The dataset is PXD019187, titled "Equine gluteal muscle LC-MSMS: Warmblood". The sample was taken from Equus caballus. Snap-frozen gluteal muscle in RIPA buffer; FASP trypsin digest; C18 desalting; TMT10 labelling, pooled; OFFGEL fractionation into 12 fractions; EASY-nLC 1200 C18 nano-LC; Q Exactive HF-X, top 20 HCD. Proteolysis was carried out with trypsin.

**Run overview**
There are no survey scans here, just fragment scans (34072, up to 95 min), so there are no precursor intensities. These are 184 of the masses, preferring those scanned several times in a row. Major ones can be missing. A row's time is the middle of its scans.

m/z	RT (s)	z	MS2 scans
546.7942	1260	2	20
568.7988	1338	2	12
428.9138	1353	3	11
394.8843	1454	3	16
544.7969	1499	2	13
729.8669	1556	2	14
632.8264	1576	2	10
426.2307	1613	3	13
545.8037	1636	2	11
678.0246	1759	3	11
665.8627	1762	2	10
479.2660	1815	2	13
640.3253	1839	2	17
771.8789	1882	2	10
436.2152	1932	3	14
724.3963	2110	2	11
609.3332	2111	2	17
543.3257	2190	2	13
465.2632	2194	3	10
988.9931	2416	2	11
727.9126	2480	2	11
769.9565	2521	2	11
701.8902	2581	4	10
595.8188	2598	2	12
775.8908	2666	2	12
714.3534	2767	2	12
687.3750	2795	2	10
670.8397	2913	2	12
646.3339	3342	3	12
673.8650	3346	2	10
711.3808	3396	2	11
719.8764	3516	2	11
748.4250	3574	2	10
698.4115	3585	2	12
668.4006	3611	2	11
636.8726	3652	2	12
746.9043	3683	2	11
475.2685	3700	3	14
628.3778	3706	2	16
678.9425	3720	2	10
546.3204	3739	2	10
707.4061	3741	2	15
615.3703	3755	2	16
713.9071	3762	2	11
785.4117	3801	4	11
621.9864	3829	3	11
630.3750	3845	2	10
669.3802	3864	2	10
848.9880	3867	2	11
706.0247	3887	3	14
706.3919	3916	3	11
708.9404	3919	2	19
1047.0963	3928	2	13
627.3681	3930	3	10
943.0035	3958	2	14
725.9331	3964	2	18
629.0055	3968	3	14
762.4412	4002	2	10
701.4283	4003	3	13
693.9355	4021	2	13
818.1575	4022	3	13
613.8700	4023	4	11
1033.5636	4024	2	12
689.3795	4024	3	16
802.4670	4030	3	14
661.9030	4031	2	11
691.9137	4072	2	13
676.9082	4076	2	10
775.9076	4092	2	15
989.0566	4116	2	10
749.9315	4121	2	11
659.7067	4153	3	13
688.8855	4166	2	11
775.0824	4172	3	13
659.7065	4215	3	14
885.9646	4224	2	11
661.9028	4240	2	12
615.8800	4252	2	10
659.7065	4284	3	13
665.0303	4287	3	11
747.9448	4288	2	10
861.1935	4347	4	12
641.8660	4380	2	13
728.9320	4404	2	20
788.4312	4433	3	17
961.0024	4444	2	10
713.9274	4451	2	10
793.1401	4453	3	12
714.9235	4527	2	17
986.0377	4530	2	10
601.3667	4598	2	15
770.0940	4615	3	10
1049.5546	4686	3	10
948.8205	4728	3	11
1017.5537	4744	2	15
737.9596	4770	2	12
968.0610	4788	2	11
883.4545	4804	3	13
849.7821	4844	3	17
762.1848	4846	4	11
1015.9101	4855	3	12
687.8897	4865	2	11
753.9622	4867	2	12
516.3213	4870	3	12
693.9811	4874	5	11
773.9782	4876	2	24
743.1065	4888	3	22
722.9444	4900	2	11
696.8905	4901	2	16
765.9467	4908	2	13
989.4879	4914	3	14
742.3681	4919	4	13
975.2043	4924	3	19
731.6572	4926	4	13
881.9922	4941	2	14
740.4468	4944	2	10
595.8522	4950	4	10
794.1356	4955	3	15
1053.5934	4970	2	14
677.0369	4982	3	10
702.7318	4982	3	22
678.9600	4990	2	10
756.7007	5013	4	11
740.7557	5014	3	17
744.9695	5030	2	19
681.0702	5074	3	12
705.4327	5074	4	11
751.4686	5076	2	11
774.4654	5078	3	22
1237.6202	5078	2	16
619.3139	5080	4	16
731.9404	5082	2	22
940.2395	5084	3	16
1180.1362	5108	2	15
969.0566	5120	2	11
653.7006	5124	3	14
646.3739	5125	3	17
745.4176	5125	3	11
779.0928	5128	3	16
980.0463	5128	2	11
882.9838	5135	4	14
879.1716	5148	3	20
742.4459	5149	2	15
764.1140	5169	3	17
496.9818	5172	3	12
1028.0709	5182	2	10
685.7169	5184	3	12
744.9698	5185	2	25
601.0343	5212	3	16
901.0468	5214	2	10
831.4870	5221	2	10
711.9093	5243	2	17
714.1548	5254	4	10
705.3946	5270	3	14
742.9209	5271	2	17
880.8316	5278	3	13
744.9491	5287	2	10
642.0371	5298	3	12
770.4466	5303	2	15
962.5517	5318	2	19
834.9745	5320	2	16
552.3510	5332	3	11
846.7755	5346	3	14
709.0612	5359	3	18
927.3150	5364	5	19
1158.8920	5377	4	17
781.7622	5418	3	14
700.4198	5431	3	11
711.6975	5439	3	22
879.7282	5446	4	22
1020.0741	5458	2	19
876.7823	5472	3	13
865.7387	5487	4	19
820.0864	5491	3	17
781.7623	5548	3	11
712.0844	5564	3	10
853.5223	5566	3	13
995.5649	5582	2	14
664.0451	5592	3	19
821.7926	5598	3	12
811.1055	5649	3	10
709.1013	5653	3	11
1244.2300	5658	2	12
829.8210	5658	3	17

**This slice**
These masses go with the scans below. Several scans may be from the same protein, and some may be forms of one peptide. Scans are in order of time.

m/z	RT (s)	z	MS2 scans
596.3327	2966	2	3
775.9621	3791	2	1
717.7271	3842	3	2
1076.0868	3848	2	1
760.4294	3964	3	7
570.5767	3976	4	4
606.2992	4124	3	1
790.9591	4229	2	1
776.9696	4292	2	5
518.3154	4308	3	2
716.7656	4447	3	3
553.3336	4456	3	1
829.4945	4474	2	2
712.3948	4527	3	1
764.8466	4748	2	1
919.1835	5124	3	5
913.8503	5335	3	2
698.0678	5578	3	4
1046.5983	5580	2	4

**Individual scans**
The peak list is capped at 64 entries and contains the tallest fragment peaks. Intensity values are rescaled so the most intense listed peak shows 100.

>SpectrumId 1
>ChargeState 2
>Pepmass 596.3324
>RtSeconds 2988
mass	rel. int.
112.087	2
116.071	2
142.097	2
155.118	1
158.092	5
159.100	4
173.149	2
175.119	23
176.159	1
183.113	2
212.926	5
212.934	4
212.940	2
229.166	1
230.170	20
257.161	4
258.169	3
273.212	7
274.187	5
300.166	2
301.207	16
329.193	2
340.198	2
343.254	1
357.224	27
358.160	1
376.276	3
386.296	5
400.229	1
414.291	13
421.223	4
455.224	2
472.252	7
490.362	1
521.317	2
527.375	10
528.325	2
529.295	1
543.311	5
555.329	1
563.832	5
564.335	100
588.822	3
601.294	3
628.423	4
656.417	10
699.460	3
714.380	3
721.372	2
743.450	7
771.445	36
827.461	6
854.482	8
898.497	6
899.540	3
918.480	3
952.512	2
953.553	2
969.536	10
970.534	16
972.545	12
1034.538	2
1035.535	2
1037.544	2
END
Rank 1: [TMT6plex]-AILEDM[Oxidation]VR [confident, 99%]
Fragment assignments: 112.087 imm. R-NH3; 158.092 y1-NH3; 175.119 y1; 230.170 tag ion; 257.161 y2-NH3; 273.212 a1; 274.187 y2; 301.207 b1; 357.224 y3-CH4SO; 358.160 int(LED); 386.296 a2; 414.291 b2; 421.223 y3; 472.252 y4-CH4SO; 527.375 b3; 564.335 p-CH4SO 2+; 601.294 y5-CH4SO; 628.423 a4; 656.417 b4; 714.380 y6-CH4SO; 743.450 a5; 771.445 b5; 827.461 y7-CH4SO; 854.482 b6-CH4SO; 918.480 b6; 953.553 b7-CH4SO

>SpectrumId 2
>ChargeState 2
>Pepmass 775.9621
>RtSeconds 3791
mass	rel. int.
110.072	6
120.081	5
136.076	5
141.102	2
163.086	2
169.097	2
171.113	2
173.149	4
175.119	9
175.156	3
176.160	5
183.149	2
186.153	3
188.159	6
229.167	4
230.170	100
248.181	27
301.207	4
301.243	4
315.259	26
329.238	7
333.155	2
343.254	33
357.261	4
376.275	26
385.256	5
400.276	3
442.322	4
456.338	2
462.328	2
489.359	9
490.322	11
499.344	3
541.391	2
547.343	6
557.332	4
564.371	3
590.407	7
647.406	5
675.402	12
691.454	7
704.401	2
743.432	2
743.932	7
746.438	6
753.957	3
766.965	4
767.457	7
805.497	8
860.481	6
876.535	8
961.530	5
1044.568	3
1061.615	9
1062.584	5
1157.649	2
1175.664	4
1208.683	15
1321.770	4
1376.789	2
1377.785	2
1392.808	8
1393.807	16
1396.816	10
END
Rank 1: [TMT6plex]-IFGQANTTLK[TMT6plex] [confident, 99%]
Fragment assignments: 120.081 imm. F; 230.170 tag ion; 315.259 a1; 333.155 int(FGQ); 343.254 b1; 376.275 y1; 462.328 a2; 489.359 y2; 490.322 b2; 547.343 b3; 590.407 y3; 647.406 a4; 675.402 b4; 691.454 y4; 746.438 b5; 766.965 p-H2O 2+; 767.457 p-NH3 2+; 805.497 y5; 860.481 b6; 876.535 y6; 961.530 b7; 1044.568 b8-H2O; 1061.615 y8; 1062.584 b8; 1157.649 b9-H2O; 1175.664 b9; 1208.683 y9

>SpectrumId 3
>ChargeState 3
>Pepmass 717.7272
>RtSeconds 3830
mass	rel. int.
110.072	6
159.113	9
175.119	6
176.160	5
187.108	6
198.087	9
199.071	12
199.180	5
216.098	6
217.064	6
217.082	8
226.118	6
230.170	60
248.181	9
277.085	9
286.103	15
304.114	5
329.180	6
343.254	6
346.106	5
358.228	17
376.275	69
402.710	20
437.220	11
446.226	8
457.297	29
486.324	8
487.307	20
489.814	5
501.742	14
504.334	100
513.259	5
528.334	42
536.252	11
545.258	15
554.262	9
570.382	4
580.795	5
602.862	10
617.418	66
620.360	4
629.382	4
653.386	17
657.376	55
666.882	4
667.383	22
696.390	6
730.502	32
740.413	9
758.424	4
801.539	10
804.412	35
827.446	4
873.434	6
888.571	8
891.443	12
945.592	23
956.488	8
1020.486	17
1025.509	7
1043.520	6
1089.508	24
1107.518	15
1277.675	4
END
Rank 1: [TMT6plex]-QVAEM[Oxidation]SESVGSALIQK[TMT6plex] [confident, 99%]
Fragment assignments: 159.113 int(SV-CO); 187.108 int(SV); 198.087 int(GSA-H2O); 199.071 int(SE-H2O); 216.098 int(GSA); 217.082 int(SE); 230.170 tag ion; 277.085 int(EM[Oxidation]); 286.103 int(SES-H2O); 304.114 int(SES); 329.180 int(GSAL); 358.228 b1; 376.275 y1; 457.297 b2; 486.324 y2-H2O; 487.307 y2-NH3; 504.334 y2; 528.334 b3; 617.418 y3; 629.382 a4; 657.376 b4; 730.502 y4; 740.413 b5-CH4SO; 801.539 y5; 804.412 b5; 827.446 b6-CH4SO; 873.434 b6-H2O; 888.571 y6; 891.443 b6; 945.592 y7; 956.488 b7-CH4SO; 1020.486 b7; 1043.520 b8-CH4SO; 1089.508 b8-H2O; 1107.518 b8

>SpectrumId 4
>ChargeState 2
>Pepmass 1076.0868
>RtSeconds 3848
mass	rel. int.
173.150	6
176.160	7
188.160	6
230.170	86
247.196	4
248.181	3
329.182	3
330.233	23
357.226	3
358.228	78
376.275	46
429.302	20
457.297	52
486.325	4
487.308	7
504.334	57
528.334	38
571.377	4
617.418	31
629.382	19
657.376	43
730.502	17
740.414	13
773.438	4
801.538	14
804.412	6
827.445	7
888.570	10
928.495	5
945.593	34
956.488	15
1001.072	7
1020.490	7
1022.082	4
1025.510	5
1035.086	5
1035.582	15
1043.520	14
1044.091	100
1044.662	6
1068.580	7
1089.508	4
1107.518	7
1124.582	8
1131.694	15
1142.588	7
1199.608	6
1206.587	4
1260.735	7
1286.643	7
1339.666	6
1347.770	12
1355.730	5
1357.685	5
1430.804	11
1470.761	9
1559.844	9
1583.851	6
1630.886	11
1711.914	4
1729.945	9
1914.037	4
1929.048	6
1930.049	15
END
The same neutral mass as scan 3, at another charge and at about the same time. Shared peaks include that scan's b8, y1, y2, y3, y4, y5, y6 and y7.
Rank 1: [TMT6plex]-QVAEM[Oxidation]SESVGSALIQK[TMT6plex] [confident, 99%]
Fragment assignments: 230.170 tag ion; 329.182 int(GSAL); 330.233 a1; 358.228 b1; 376.275 y1; 429.302 a2; 457.297 b2; 486.325 y2-H2O; 487.308 y2-NH3; 504.334 y2; 528.334 b3; 617.418 y3; 629.382 a4; 657.376 b4; 730.502 y4; 740.414 b5-CH4SO; 801.538 y5; 804.412 b5; 827.445 b6-CH4SO; 888.570 y6; 945.593 y7; 956.488 b7-CH4SO; 1020.490 b7; 1043.520 b8-CH4SO; 1044.091 p-CH4SO 2+; 1044.662 y8; 1089.508 b8-H2O; 1107.518 b8; 1131.694 y9; 1142.588 b9-CH4SO; 1199.608 b10-CH4SO; 1206.587 b9; 1260.735 y10; 1286.643 b11-CH4SO; 1347.770 y11; 1357.685 b12-CH4SO; 1430.804 y12-CH4SO; 1470.761 b13-CH4SO; 1559.844 y13-CH4SO; 1583.851 b14-CH4SO; 1630.886 y14-CH4SO; 1711.914 b15-CH4SO; 1729.945 y15-CH4SO

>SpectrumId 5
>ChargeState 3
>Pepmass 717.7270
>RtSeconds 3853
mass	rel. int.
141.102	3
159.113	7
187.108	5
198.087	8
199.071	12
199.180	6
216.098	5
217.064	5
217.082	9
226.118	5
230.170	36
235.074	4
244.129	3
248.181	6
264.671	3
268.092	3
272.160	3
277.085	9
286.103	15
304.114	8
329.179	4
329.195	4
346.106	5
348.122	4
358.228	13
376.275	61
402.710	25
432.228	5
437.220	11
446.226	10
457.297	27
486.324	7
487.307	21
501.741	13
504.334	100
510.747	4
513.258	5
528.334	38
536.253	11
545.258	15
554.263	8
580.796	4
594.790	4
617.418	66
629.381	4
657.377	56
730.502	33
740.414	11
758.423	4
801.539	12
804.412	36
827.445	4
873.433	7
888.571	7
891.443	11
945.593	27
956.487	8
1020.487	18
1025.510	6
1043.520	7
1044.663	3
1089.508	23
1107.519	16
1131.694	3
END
Same neutral mass as scan 4, at another charge and at about the same time. Shared peaks include that scan's y2, y3, y4, y5, y6, y7, y8 and y9.
Rank 1: [TMT6plex]-QVAEM[Oxidation]SESVGSALIQK[TMT6plex] [confident, 99%]
Fragment assignments: 159.113 int(SV-CO); 187.108 int(SV); 198.087 int(GSA-H2O); 199.071 int(SE-H2O); 216.098 int(GSA); 217.064 int(M[Oxidation]S-H2O); 217.082 int(SE); 226.118 int(SVG-H2O); 230.170 tag ion; 235.074 int(M[Oxidation]S); 244.129 int(SVG); 272.160 int(SAL); 277.085 int(EM[Oxidation]); 286.103 int(SES-H2O); 304.114 int(SES); 329.179 int(GSAL); 348.122 int(AEM[Oxidation]); 358.228 b1; 376.275 y1; 457.297 b2; 486.324 y2-H2O; 487.307 y2-NH3; 504.334 y2; 528.334 b3; 617.418 y3; 629.381 a4; 657.377 b4; 730.502 y4; 740.414 b5-CH4SO; 801.539 y5; 804.412 b5; 827.445 b6-CH4SO; 873.433 b6-H2O; 888.571 y6; 891.443 b6; 945.593 y7; 956.487 b7-CH4SO; 1020.487 b7; 1043.520 b8-CH4SO; 1044.663 y8; 1089.508 b8-H2O; 1107.519 b8; 1131.694 y9

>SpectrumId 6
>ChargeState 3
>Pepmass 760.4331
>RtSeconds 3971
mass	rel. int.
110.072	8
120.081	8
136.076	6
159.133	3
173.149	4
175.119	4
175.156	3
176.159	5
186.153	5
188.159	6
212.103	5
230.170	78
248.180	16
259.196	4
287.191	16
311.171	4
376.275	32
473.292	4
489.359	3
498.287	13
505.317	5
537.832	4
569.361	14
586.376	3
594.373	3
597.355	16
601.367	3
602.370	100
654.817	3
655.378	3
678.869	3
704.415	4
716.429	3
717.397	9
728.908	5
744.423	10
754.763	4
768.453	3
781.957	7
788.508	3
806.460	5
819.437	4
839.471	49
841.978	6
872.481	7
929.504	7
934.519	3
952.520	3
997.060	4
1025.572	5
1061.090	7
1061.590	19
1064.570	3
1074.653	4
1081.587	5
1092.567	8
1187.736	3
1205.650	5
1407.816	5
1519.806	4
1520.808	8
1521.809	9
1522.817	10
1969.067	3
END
Rank 1: [TMT6plex]-GPNVFQGYLK[TMT6plex]DPEK[TMT6plex] [confident, 99%]
Fragment assignments: 120.081 imm. F; 136.076 imm. Y; 212.103 int(PN); 230.170 tag ion; 259.196 a1; 287.191 b1; 311.171 int(PNV); 376.275 y1; 473.292 int(K[TMT6plex]D); 498.287 b3; 505.317 y2; 537.832 y5 2+; 569.361 a4; 586.376 int(LK[TMT6plex]D); 594.373 y6 2+; 597.355 b4; 602.370 y3; 704.415 y8 2+; 716.429 a5; 717.397 y4; 744.423 b5; 754.763 p-NH3 3+; 781.957 b10 2+; 839.471 b11 2+; 841.978 y10 2+; 872.481 b6; 929.504 b7; 952.520 b13 2+; 997.060 y13 2+; 1064.570 a8; 1074.653 y5; 1092.567 b8; 1187.736 y6; 1205.650 b9; 1407.816 y8

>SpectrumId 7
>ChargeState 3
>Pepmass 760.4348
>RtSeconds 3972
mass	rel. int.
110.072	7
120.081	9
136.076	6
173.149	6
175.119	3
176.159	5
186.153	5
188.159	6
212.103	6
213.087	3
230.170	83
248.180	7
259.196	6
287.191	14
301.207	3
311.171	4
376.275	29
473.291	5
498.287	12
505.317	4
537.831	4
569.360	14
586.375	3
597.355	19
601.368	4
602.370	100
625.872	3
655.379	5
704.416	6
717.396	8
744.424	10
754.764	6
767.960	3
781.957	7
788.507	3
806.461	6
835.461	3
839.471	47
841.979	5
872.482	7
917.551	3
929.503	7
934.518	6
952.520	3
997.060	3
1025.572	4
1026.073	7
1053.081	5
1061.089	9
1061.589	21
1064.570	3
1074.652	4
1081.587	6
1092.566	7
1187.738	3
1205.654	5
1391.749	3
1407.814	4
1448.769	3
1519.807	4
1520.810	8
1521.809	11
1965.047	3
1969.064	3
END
Same precursor as scan 6 and at about the same time. Recurring here: that scan's y4, y5, y5 2+, y6, y8, y8 2+, y10 2+ and y13 2+.
Rank 1: [TMT6plex]-GPNVFQGYLK[TMT6plex]DPEK[TMT6plex] [confident, 99%]
Fragment assignments: 120.081 imm. F; 136.076 imm. Y; 212.103 int(PN); 213.087 int(DP); 230.170 tag ion; 259.196 a1; 287.191 b1; 311.171 int(PNV); 376.275 y1; 473.291 int(K[TMT6plex]D); 498.287 b3; 505.317 y2; 537.831 y5 2+; 569.360 a4; 586.375 int(LK[TMT6plex]D); 597.355 b4; 602.370 y3; 704.416 y8 2+; 717.396 y4; 744.424 b5; 754.764 p-NH3 3+; 781.957 b10 2+; 839.471 b11 2+; 841.979 y10 2+; 872.482 b6; 929.503 b7; 952.520 b13 2+; 997.060 y13 2+; 1064.570 a8; 1074.652 y5; 1092.566 b8; 1187.738 y6; 1205.654 b9; 1407.814 y8

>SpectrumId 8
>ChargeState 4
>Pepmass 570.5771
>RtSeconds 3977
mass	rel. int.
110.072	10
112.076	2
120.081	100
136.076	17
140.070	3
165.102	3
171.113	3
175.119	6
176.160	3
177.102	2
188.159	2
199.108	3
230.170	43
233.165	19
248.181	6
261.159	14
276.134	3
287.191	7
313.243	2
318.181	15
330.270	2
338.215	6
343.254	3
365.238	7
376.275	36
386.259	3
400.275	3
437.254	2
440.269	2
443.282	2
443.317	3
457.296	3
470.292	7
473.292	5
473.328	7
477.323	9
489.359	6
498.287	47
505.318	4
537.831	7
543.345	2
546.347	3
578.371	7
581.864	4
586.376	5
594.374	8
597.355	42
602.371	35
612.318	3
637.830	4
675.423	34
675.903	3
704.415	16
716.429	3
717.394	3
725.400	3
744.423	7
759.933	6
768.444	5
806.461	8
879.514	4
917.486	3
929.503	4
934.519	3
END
The same neutral mass as scan 6, in a different charge state and at about the same time. Recurring here: that scan's b7, y1, y2, y3, y4, y5 2+, y6 2+ and y8 2+.
Rank 1: [TMT6plex]-GPNVFQGYLK[TMT6plex]DPEK[TMT6plex] [confident, 99%]
Fragment assignments: 120.081 imm. F; 136.076 imm. Y; 230.170 tag ion; 276.134 int(FQ); 287.191 b1; 376.275 y1; 470.292 a3; 473.292 int(K[TMT6plex]D); 498.287 b3; 505.318 y2; 537.831 y5 2+; 586.376 int(LK[TMT6plex]D); 594.374 y6 2+; 597.355 b4; 602.371 y3; 675.903 y7 2+; 704.415 y8 2+; 716.429 a5; 717.394 y4; 744.423 b5; 759.933 y9-NH3 2+; 768.444 y9 2+; 929.503 b7

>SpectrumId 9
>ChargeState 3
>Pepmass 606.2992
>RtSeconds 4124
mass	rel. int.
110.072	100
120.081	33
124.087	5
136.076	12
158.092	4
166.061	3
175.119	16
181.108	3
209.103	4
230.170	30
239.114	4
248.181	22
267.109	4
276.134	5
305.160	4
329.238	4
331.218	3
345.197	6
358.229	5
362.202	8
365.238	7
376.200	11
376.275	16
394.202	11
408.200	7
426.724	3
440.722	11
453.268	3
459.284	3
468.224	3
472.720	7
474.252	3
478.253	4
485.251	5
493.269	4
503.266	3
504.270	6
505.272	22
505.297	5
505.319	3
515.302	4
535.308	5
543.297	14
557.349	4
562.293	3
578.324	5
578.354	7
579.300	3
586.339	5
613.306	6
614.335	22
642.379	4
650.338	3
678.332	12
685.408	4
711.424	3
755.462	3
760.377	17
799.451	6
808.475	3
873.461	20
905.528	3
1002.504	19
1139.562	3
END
Rank 1: [TMT6plex]-TM[Oxidation]EAHELFQYFR [confident, 99%]
Fragment assignments: 110.072 imm. H; 120.081 imm. F; 136.076 imm. Y; 158.092 y1-NH3; 175.119 y1; 181.108 int(AH-CO); 209.103 int(AH); 230.170 tag ion; 239.114 int(HE-CO); 267.109 int(HE); 276.134 int(FQ); 305.160 y2-NH3; 331.218 b1; 408.200 b5 2+; 468.224 y3-NH3; 472.720 b6 2+; 478.253 b2; 485.251 y3; 543.297 b3-CH4SO; 579.300 a3; 613.306 y4; 614.335 b4-CH4SO; 650.338 a4; 678.332 b4; 760.377 y5; 873.461 y6; 1002.504 y7; 1139.562 y8

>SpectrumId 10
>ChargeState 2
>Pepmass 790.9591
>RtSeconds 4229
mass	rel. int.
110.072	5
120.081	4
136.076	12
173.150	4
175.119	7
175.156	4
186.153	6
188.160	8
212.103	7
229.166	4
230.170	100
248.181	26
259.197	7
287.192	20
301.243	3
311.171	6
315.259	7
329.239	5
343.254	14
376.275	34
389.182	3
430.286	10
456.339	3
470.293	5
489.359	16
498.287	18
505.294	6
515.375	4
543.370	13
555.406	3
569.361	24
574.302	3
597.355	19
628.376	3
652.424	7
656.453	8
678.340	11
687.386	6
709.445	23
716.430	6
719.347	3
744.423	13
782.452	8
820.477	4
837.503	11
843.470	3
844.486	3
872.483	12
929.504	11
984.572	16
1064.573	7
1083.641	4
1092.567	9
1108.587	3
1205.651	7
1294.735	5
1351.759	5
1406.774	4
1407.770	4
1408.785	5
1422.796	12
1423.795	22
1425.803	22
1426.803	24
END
Against scan 6, the neutral mass is about 698.37 Da lighter. Recurring here: that scan's b3, b4, b5, b6, b7, b8, b9 and y1. Moved by the same mass: scan 6's y6 to 489.359 (y2 here), y8 to 709.445 (y4 here).
Rank 1: [TMT6plex]-GPNVFQGYLK[TMT6plex] [confident, 99%]
Fragment assignments: 120.081 imm. F; 136.076 imm. Y; 230.170 tag ion; 259.197 a1; 287.192 b1; 311.171 int(PNV); 376.275 y1; 470.293 a3; 489.359 y2; 498.287 b3; 569.361 a4; 597.355 b4; 652.424 y3; 709.445 y4; 716.430 a5; 744.423 b5; 782.452 p-NH3 2+; 820.477 y5-NH3; 837.503 y5; 844.486 a6; 872.483 b6; 929.504 b7; 984.572 y6; 1064.573 a8; 1083.641 y7; 1092.567 b8; 1205.651 b9; 1294.735 y9

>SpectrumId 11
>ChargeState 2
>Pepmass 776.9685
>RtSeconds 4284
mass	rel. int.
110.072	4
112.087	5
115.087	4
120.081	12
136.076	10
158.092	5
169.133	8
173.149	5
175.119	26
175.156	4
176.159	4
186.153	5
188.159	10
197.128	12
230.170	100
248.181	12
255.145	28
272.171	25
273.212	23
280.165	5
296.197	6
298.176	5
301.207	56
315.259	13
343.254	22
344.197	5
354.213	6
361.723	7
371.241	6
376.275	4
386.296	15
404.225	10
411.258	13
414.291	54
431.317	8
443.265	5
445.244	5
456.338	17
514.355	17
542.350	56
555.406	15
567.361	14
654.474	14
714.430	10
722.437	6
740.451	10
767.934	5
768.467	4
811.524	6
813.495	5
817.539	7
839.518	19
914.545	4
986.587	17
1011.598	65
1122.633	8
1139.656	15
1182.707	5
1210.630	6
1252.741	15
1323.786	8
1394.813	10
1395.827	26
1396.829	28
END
Rank 1: [TMT6plex]-ALQPTVFPVVPR [confident, 99%]
Fragment assignments: 112.087 imm. R-NH3; 120.081 imm. F; 158.092 y1-NH3; 169.133 int(PV-CO); 175.119 y1; 197.128 int(PV); 230.170 tag ion; 255.145 y2-NH3; 272.171 y2; 273.212 a1; 280.165 int(PTV-H2O); 296.197 int(PVV); 298.176 int(PTV); 301.207 b1; 344.197 int(VFP); 354.213 y3-NH3; 371.241 y3; 386.296 a2; 414.291 b2; 443.265 int(VFPV); 445.244 int(PTVF); 514.355 a3; 542.350 b3; 567.361 y5; 714.430 y6; 722.437 b5-H2O; 740.451 b5; 768.467 p-NH3 2+; 811.524 a6; 813.495 y7; 839.518 b6; 914.545 y8; 986.587 b7; 1011.598 y9; 1122.633 y10-NH3; 1139.656 y10; 1182.707 b9; 1252.741 y11

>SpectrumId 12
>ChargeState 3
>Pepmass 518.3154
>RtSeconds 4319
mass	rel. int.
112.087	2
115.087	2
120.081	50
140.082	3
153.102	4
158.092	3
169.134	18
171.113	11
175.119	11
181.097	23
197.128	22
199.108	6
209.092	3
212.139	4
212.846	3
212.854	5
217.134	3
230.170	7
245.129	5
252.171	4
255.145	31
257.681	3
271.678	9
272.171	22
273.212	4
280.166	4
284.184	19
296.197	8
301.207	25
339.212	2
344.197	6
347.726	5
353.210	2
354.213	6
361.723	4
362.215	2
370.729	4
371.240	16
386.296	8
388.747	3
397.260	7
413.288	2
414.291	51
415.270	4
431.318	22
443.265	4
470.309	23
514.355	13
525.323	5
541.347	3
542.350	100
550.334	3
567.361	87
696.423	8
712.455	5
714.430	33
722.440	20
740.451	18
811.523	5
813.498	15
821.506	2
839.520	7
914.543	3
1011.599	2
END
The same neutral mass as scan 11, in a different charge state. Shared peaks include that scan's y1, y2, y3, y5, y6, y7, y8 and y9.
Rank 1: [TMT6plex]-ALQPTVFPVVPR [confident, 99%]
Fragment assignments: 112.087 imm. R-NH3; 120.081 imm. F; 158.092 y1-NH3; 169.134 int(PV-CO); 171.113 int(PT-CO); 175.119 y1; 181.097 int(PT-H2O); 197.128 int(PV); 199.108 int(PT); 217.134 int(FP-CO); 230.170 tag ion; 245.129 int(FP); 255.145 y2-NH3; 272.171 y2; 273.212 a1; 284.184 y5 2+; 296.197 int(PVV); 301.207 b1; 344.197 int(VFP); 354.213 y3-NH3; 371.240 y3; 386.296 a2; 414.291 b2; 443.265 int(VFPV); 470.309 y4; 514.355 a3; 525.323 b3-NH3; 542.350 b3; 550.334 y5-NH3; 567.361 y5; 712.455 a5; 714.430 y6; 722.440 b5-H2O; 740.451 b5; 811.523 a6; 813.498 y7; 821.506 b6-H2O; 839.520 b6; 914.543 y8; 1011.599 y9

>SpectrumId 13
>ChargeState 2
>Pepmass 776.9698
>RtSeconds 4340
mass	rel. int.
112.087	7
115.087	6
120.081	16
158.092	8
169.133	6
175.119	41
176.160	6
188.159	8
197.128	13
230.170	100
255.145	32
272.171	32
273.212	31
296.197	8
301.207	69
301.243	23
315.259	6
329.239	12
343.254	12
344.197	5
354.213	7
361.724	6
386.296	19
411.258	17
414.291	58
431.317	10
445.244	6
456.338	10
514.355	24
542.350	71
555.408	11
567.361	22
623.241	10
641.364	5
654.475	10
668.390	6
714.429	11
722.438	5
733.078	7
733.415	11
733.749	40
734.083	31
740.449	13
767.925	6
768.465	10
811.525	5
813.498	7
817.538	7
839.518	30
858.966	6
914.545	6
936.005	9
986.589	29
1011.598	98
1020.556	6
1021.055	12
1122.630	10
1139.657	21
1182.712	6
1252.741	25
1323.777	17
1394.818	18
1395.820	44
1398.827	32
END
Same neutral mass as scan 12, at another charge and at about the same time. Shared peaks include that scan's b6, y1, y2, y5, y6, y7, y8 and y9.
Rank 1: [TMT6plex]-ALQPTVFPVVPR [confident, 99%]
Fragment assignments: 112.087 imm. R-NH3; 120.081 imm. F; 158.092 y1-NH3; 169.133 int(PV-CO); 175.119 y1; 197.128 int(PV); 230.170 tag ion; 255.145 y2-NH3; 272.171 y2; 273.212 a1; 296.197 int(PVV); 301.207 b1; 344.197 int(VFP); 354.213 y3-NH3; 386.296 a2; 414.291 b2; 445.244 int(PTVF); 514.355 a3; 542.350 b3; 567.361 y5; 641.364 int(PTVFPV); 714.429 y6; 722.438 b5-H2O; 740.449 b5; 768.465 p-NH3 2+; 811.525 a6; 813.498 y7; 839.518 b6; 914.545 y8; 986.589 b7; 1011.598 y9; 1122.630 y10-NH3; 1139.657 y10; 1182.712 b9; 1252.741 y11

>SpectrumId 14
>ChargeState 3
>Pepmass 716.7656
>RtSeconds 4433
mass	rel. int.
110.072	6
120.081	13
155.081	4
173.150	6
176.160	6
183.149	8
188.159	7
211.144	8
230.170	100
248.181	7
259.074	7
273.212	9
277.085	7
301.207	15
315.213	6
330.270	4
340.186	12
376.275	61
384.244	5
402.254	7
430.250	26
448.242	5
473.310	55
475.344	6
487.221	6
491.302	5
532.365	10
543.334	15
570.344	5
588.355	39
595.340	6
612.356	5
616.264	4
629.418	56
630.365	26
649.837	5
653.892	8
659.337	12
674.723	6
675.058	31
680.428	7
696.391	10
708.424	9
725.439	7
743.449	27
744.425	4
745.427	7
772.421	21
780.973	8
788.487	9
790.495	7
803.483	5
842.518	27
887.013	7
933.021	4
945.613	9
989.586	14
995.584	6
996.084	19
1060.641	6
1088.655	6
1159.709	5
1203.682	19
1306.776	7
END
Rank 1: [TMT6plex]-AELSLVFVDK[TMT6plex]PDK[TMT6plex] [confident, 99%]
Fragment assignments: 120.081 imm. F; 230.170 tag ion; 273.212 a1; 301.207 b1; 376.275 y1; 402.254 a2; 430.250 b2; 473.310 y4 2+; 491.302 y2; 543.334 b3; 570.344 y3-H2O; 588.355 y3; 612.356 b4-H2O; 630.365 b4; 653.892 y7 2+; 725.439 b5-H2O; 743.449 b5; 780.973 b10 2+; 803.483 y10 2+; 842.518 b6; 887.013 b12 2+; 945.613 y4; 989.586 b7; 1060.641 y5; 1088.655 b8; 1159.709 y6; 1203.682 b9; 1306.776 y7

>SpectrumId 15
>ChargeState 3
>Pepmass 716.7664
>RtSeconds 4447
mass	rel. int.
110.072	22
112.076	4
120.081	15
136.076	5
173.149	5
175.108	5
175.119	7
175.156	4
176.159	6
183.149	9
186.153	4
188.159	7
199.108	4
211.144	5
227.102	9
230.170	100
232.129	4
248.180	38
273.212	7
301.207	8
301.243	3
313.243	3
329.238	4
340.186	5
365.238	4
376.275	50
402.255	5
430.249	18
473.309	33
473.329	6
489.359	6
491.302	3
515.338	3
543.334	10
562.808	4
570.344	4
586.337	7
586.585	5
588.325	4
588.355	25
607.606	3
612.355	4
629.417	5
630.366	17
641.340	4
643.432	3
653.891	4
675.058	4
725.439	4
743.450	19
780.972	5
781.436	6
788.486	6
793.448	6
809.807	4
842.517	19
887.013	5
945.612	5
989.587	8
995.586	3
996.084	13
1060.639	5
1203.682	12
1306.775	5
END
Same precursor as scan 14 and at about the same time. The peaks in common include scan 14's y1, y2, y3, y4, y4 2+, y5, y7 and y7 2+.
Rank 1: [TMT6plex]-AELSLVFVDK[TMT6plex]PDK[TMT6plex] [confident, 99%]
Fragment assignments: 120.081 imm. F; 230.170 tag ion; 273.212 a1; 301.207 b1; 376.275 y1; 402.255 a2; 430.249 b2; 473.309 y4 2+; 491.302 y2; 515.338 a3; 543.334 b3; 570.344 y3-H2O; 588.355 y3; 612.355 b4-H2O; 630.366 b4; 653.891 y7 2+; 725.439 b5-H2O; 743.450 b5; 780.972 b10 2+; 842.517 b6; 887.013 b12 2+; 945.612 y4; 989.587 b7; 1060.639 y5; 1203.682 b9; 1306.775 y7

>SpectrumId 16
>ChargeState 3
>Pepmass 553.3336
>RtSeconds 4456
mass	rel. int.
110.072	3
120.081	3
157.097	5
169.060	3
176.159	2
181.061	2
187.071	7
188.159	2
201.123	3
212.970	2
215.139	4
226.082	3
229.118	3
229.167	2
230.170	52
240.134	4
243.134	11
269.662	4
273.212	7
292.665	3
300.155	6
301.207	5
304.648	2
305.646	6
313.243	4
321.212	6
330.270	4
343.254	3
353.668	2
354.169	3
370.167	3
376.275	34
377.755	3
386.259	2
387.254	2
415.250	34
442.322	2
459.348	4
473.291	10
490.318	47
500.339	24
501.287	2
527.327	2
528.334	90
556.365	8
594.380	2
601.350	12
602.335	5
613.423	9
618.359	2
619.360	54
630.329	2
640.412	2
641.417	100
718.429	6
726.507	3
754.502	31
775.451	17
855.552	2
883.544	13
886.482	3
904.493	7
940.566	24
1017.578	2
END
Rank 1: [TMT6plex]-ANLLLEGVENK[TMT6plex] [confident, 99%]
Fragment assignments: 157.097 int(GV); 169.060 int(EG-H2O); 187.071 int(EG); 201.123 int(VE-CO); 215.139 int(LE-CO); 229.118 int(VE); 230.170 tag ion; 243.134 int(LE); 273.212 a1; 300.155 int(LEG); 301.207 b1; 376.275 y1; 387.254 a2; 415.250 b2; 473.291 y2-NH3; 490.318 y2; 500.339 a3; 528.334 b3; 601.350 y3-H2O; 602.335 y3-NH3; 613.423 a4; 619.360 y3; 641.417 b4; 718.429 y4; 726.507 a5; 754.502 b5; 775.451 y5; 855.552 a6; 883.544 b6; 886.482 y6-H2O; 904.493 y6; 940.566 b7; 1017.578 y7

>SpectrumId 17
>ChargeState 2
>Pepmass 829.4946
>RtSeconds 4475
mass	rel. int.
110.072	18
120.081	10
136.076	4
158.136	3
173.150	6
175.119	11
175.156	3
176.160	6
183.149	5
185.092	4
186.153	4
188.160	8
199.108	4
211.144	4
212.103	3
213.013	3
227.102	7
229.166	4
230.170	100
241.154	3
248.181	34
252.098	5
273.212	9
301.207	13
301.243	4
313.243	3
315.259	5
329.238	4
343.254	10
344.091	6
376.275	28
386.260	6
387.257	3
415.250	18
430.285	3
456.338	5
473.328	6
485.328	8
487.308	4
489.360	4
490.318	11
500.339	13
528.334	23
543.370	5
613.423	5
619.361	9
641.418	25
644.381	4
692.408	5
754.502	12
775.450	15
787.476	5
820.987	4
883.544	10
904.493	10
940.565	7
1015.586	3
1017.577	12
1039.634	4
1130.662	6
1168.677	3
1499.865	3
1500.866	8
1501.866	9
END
The same neutral mass as scan 16, in a different charge state and at about the same time. Shared peaks include that scan's b6, b7, y1, y2, y3, y5, y6 and y7.
Rank 1: [TMT6plex]-ANLLLEGVENK[TMT6plex] [confident, 99%]
Fragment assignments: 230.170 tag ion; 273.212 a1; 301.207 b1; 376.275 y1; 387.257 a2; 415.250 b2; 490.318 y2; 500.339 a3; 528.334 b3; 613.423 a4; 619.361 y3; 641.418 b4; 754.502 b5; 775.450 y5; 820.987 p-NH3 2+; 883.544 b6; 904.493 y6; 940.565 b7; 1017.577 y7; 1039.634 b8; 1130.662 y8; 1168.677 b9

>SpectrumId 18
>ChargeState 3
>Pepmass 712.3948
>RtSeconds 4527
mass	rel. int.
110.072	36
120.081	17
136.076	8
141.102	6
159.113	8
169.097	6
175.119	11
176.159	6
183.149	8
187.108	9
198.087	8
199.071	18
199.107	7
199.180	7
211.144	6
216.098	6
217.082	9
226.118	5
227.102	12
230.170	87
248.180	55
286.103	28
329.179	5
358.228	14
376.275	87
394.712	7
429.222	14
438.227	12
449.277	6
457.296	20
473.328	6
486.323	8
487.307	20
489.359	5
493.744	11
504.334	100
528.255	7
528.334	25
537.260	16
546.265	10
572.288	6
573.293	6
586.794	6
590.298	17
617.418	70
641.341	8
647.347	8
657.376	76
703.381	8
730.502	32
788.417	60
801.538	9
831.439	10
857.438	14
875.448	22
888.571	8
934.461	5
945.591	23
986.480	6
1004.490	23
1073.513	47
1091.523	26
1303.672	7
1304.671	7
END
Relative to scan 4, this peptide measures about 16.00 Da lighter. The peaks in common include scan 4's b4, y1, y2, y3, y4, y5, y6 and y7. Moved by the same mass: that scan's b5 to 788.417, b7 to 1004.490, b8 to 1091.523.
Rank 1: [TMT6plex]-QVAEMSESVGSALIQK[TMT6plex] [confident, 99%]
Fragment assignments: 159.113 int(SV-CO); 169.097 int(SV-H2O); 187.108 int(SV); 198.087 int(GSA-H2O); 199.071 int(SE-H2O); 216.098 int(GSA); 217.082 int(SE); 230.170 tag ion; 329.179 int(GSAL); 358.228 b1; 376.275 y1; 457.296 b2; 486.323 y2-H2O; 487.307 y2-NH3; 504.334 y2; 528.334 b3; 617.418 y3; 657.376 b4; 730.502 y4; 788.417 b5; 801.538 y5; 831.439 y14-NH3 2+; 857.438 b6-H2O; 875.448 b6; 888.571 y6; 945.591 y7; 986.480 b7-H2O; 1004.490 b7; 1073.513 b8-H2O; 1091.523 b8

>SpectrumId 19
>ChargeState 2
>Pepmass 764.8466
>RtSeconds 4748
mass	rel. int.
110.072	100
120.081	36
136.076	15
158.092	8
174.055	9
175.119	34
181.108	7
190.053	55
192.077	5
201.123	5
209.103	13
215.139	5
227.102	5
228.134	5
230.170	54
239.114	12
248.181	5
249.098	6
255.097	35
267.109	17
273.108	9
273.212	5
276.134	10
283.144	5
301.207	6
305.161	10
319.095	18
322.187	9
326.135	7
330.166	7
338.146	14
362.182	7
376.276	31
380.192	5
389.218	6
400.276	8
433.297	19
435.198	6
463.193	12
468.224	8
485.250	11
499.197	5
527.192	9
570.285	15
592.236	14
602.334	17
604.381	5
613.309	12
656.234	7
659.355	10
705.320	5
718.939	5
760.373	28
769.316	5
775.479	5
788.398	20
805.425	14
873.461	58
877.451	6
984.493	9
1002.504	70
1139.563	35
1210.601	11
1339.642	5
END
Against scan 9, the neutral mass is about 288.20 Da lighter. The peaks in common include scan 9's y1, y3, y4, y5, y6, y7 and y8. Moved by the same mass: scan 9's b2 to 190.053 (b1 here).
Rank 1: [Acetyl]-M[Oxidation]EAHELFQYFR [confident, 99%]
Fragment assignments: 110.072 imm. H; 120.081 imm. F; 136.076 imm. Y; 158.092 y1-NH3; 175.119 y1; 181.108 int(AH-CO); 190.053 b1; 209.103 int(AH); 239.114 int(HE-CO); 249.098 int(HE-H2O); 255.097 b2-CH4SO; 267.109 int(HE); 276.134 int(FQ); 305.161 y2-NH3; 319.095 b2; 322.187 y2; 326.135 b3-CH4SO; 338.146 int(EAH); 362.182 int(HEL-H2O); 380.192 int(HEL); 389.218 int(LFQ); 463.193 b4-CH4SO; 468.224 y3-NH3; 485.250 y3; 499.197 a4; 527.192 b4; 570.285 y8 2+; 592.236 b5-CH4SO; 613.309 y4; 656.234 b5; 705.320 b6-CH4SO; 760.373 y5; 769.316 b6; 873.461 y6; 984.493 y7-H2O; 1002.504 y7; 1139.563 y8; 1210.601 y9; 1339.642 y10

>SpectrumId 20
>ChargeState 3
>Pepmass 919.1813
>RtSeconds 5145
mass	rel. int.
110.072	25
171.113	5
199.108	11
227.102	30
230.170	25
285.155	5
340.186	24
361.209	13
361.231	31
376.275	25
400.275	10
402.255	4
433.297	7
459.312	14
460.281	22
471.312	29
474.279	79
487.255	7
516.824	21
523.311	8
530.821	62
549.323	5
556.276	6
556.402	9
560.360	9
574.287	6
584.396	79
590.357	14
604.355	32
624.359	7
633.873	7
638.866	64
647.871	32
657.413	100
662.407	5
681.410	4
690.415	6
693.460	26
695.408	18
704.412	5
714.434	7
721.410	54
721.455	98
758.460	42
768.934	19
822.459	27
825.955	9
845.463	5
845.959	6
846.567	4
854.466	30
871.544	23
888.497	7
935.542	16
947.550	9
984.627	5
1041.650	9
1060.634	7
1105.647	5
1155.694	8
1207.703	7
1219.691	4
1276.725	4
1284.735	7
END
Rank 1: [TMT6plex]-GIALHPELFSIENGLLTPTM[Oxidation]K[TMT6plex] [confident, 99%]
Fragment assignments: 110.072 imm. H; 171.113 int(GL); 199.108 int(TP); 227.102 int(PE); 230.170 tag ion; 285.155 int(NGL); 340.186 int(PEL); 361.209 y4 2+; 361.231 b5 2+; 376.275 y1; 400.275 b2; 459.312 y2-CH4SO; 471.312 b3; 474.279 b7 2+; 487.255 int(PELF); 523.311 y2; 530.821 b8 2+; 556.402 a4; 560.360 y3-CH4SO; 574.287 int(PELFS); 584.396 b4; 604.355 b9 2+; 624.359 y3; 638.866 b10-H2O 2+; 647.871 b10 2+; 657.413 y4-CH4SO; 693.460 a5; 695.408 b11-H2O 2+; 704.412 b11 2+; 721.410 y4; 721.455 b5; 758.460 y5-CH4SO; 768.934 b12 2+; 822.459 y5; 825.955 b13 2+; 845.463 b14-H2O 2+; 845.959 b14-NH3 2+; 854.466 b14 2+; 871.544 y6-CH4SO; 935.542 y6; 947.550 b7; 984.627 y7-CH4SO; 1041.650 y8-CH4SO; 1060.634 b8; 1105.647 y8; 1155.694 y9-CH4SO; 1207.703 b9; 1219.691 y9; 1276.725 b10-H2O; 1284.735 y10-CH4SO

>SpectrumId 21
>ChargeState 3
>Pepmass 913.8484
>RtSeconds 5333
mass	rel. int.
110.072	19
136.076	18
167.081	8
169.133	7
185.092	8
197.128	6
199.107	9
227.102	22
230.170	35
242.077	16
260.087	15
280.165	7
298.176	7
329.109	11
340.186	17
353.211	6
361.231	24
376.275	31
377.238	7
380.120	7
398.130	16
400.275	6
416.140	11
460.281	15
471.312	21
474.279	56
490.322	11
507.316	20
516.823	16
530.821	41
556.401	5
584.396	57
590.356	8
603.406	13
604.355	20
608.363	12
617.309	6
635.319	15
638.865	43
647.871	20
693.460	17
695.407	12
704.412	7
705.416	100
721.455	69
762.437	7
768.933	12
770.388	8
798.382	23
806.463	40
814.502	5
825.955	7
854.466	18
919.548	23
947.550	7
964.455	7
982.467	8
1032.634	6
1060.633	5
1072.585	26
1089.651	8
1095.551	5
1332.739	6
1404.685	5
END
Against scan 20, the neutral mass is about 16.00 Da lighter. The peaks in common include scan 20's b8 2+, b9 2+, b10 2+, b11 2+, b12 2+, b13 2+, b14 2+ and y1. Shifted by that mass, divided by the ion's charge: that scan's y2 to 507.316, y3 to 608.363, y4 to 705.416, y4 2+ to 353.211, y5 to 806.463.
Rank 1: [TMT6plex]-GIALHPELFSIENGLLTPTMK[TMT6plex] [confident, 99%]
Fragment assignments: 110.072 imm. H; 199.107 int(TP); 227.102 int(PE); 230.170 tag ion; 340.186 int(PEL); 353.211 y4 2+; 361.231 b5 2+; 376.275 y1; 400.275 b2; 460.281 y6 2+; 471.312 b3; 474.279 b7 2+; 507.316 y2; 516.823 y7 2+; 530.821 b8 2+; 556.401 a4; 584.396 b4; 590.356 y3-H2O; 604.355 b9 2+; 608.363 y3; 638.865 b10-H2O 2+; 647.871 b10 2+; 693.460 a5; 695.407 b11-H2O 2+; 704.412 b11 2+; 705.416 y4; 721.455 b5; 768.933 b12 2+; 806.463 y5; 825.955 b13 2+; 854.466 b14 2+; 919.548 y6; 947.550 b7; 1032.634 y7; 1060.633 b8; 1089.651 y8; 1332.739 y10

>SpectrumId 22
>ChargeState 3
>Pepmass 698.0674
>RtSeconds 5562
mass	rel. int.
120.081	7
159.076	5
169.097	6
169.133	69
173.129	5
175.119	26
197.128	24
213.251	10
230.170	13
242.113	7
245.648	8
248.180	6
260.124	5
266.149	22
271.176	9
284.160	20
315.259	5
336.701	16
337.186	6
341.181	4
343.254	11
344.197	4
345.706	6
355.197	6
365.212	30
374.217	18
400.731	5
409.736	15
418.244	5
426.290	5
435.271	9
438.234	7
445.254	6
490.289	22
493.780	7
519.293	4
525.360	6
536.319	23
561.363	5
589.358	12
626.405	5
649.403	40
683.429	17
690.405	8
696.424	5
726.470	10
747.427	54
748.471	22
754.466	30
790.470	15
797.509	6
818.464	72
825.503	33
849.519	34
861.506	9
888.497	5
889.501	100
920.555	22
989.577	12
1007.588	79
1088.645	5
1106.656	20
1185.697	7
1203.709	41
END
Rank 1: [TMT6plex]-LM[Oxidation]VTGAAPVSATVLTFLR [confident, 99%]
Fragment assignments: 120.081 imm. F; 159.076 int(TG); 169.097 int(AP); 169.133 int(PV-CO); 175.119 y1; 197.128 int(PV); 230.170 tag ion; 242.113 int(SAT-H2O); 260.124 int(SAT); 266.149 int(PVS-H2O); 271.176 y2-NH3; 284.160 int(PVS); 315.259 a1; 343.254 b1; 355.197 int(APVS); 418.244 y3-NH3; 426.290 b2-CH4SO; 435.271 y3; 490.289 b2; 519.293 y4-NH3; 525.360 b3-CH4SO; 536.319 y4; 561.363 a3; 589.358 b3; 626.405 b4-CH4SO; 649.403 y5; 683.429 b5-CH4SO; 690.405 b4; 747.427 b5; 748.471 y6; 754.466 b6-CH4SO; 790.470 a6; 818.464 b6; 825.503 b7-CH4SO; 849.519 y7; 861.506 a7; 889.501 b7; 920.555 y8; 989.577 y9-H2O; 1007.588 y9; 1088.645 y10-H2O; 1106.656 y10; 1185.697 y11-H2O; 1203.709 y11

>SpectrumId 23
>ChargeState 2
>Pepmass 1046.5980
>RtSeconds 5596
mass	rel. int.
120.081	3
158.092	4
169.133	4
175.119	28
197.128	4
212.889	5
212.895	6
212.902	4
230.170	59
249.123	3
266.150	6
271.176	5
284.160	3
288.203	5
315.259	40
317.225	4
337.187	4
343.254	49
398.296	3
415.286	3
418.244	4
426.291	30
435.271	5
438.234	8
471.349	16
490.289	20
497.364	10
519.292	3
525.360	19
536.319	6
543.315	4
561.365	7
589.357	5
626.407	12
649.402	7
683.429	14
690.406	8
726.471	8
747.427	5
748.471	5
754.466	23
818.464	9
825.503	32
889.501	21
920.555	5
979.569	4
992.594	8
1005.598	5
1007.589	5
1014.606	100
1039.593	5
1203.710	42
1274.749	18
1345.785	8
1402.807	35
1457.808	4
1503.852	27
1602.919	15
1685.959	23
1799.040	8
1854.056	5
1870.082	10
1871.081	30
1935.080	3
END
The same neutral mass as scan 22, at another charge. The peaks in common include that scan's y1, y3, y4, y5, y6, y8, y9 and y11.
Rank 1: [TMT6plex]-LM[Oxidation]VTGAAPVSATVLTFLR [confident, 99%]
Fragment assignments: 120.081 imm. F; 158.092 y1-NH3; 169.133 int(PV-CO); 175.119 y1; 197.128 int(PV); 230.170 tag ion; 249.123 int(TF); 266.150 int(PVS-H2O); 271.176 y2-NH3; 284.160 int(PVS); 288.203 y2; 315.259 a1; 343.254 b1; 418.244 y3-NH3; 426.291 b2-CH4SO; 435.271 y3; 490.289 b2; 519.292 y4-NH3; 525.360 b3-CH4SO; 536.319 y4; 561.365 a3; 589.357 b3; 626.407 b4-CH4SO; 649.402 y5; 683.429 b5-CH4SO; 690.406 b4; 747.427 b5; 748.471 y6; 754.466 b6-CH4SO; 818.464 b6; 825.503 b7-CH4SO; 889.501 b7; 920.555 y8; 1007.589 y9; 1014.606 p-CH4SO 2+; 1203.710 y11; 1274.749 y12; 1345.785 y13; 1402.807 y14; 1503.852 y15; 1602.919 y16; 1685.959 y17-CH4SO

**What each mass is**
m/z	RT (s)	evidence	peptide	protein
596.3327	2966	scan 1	[TMT6plex]-AILEDM[Oxidation]VR	ACSL1
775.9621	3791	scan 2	[TMT6plex]-IFGQANTTLK[TMT6plex]	ACSL1
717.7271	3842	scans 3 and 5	[TMT6plex]-QVAEM[Oxidation]SESVGSALIQK[TMT6plex]	ACSL1
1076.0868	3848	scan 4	[TMT6plex]-QVAEM[Oxidation]SESVGSALIQK[TMT6plex]	ACSL1
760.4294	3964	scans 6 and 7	[TMT6plex]-GPNVFQGYLK[TMT6plex]DPEK[TMT6plex]	ACSL1
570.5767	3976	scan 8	[TMT6plex]-GPNVFQGYLK[TMT6plex]DPEK[TMT6plex]	ACSL1
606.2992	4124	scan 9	[TMT6plex]-TM[Oxidation]EAHELFQYFR	ACSL1
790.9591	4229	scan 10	[TMT6plex]-GPNVFQGYLK[TMT6plex]	ACSL1
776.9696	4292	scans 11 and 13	[TMT6plex]-ALQPTVFPVVPR	ACSL1
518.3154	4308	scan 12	[TMT6plex]-ALQPTVFPVVPR	ACSL1
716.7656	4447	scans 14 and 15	[TMT6plex]-AELSLVFVDK[TMT6plex]PDK[TMT6plex]	ACSL1
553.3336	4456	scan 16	[TMT6plex]-ANLLLEGVENK[TMT6plex]	ACSL1
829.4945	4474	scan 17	[TMT6plex]-ANLLLEGVENK[TMT6plex]	ACSL1
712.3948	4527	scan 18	[TMT6plex]-QVAEMSESVGSALIQK[TMT6plex]	ACSL1
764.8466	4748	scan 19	[Acetyl]-M[Oxidation]EAHELFQYFR	ACSL1
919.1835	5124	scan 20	[TMT6plex]-GIALHPELFSIENGLLTPTM[Oxidation]K[TMT6plex]	ACSL1
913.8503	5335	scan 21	[TMT6plex]-GIALHPELFSIENGLLTPTMK[TMT6plex]	ACSL1
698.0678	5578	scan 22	[TMT6plex]-LM[Oxidation]VTGAAPVSATVLTFLR	ACSL1
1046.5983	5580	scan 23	[TMT6plex]-LM[Oxidation]VTGAAPVSATVLTFLR	ACSL1

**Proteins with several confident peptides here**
- Scans 1, 2, 3, 4, 5, 6, 7, 8, 9, 10, 11, 12, 13, 14, 15, 16, 17, 18, 19, 20, 21, 22 and 23: 12 peptides of Long-chain-fatty-acid--CoA ligase (ACSL1, A0A9L0S9A9). These scans cover residues 42-53, 167-182, 235-258, 399-410, 419-428, 472-489, 554-567, 675-682 and 697-717 of its 740 residues.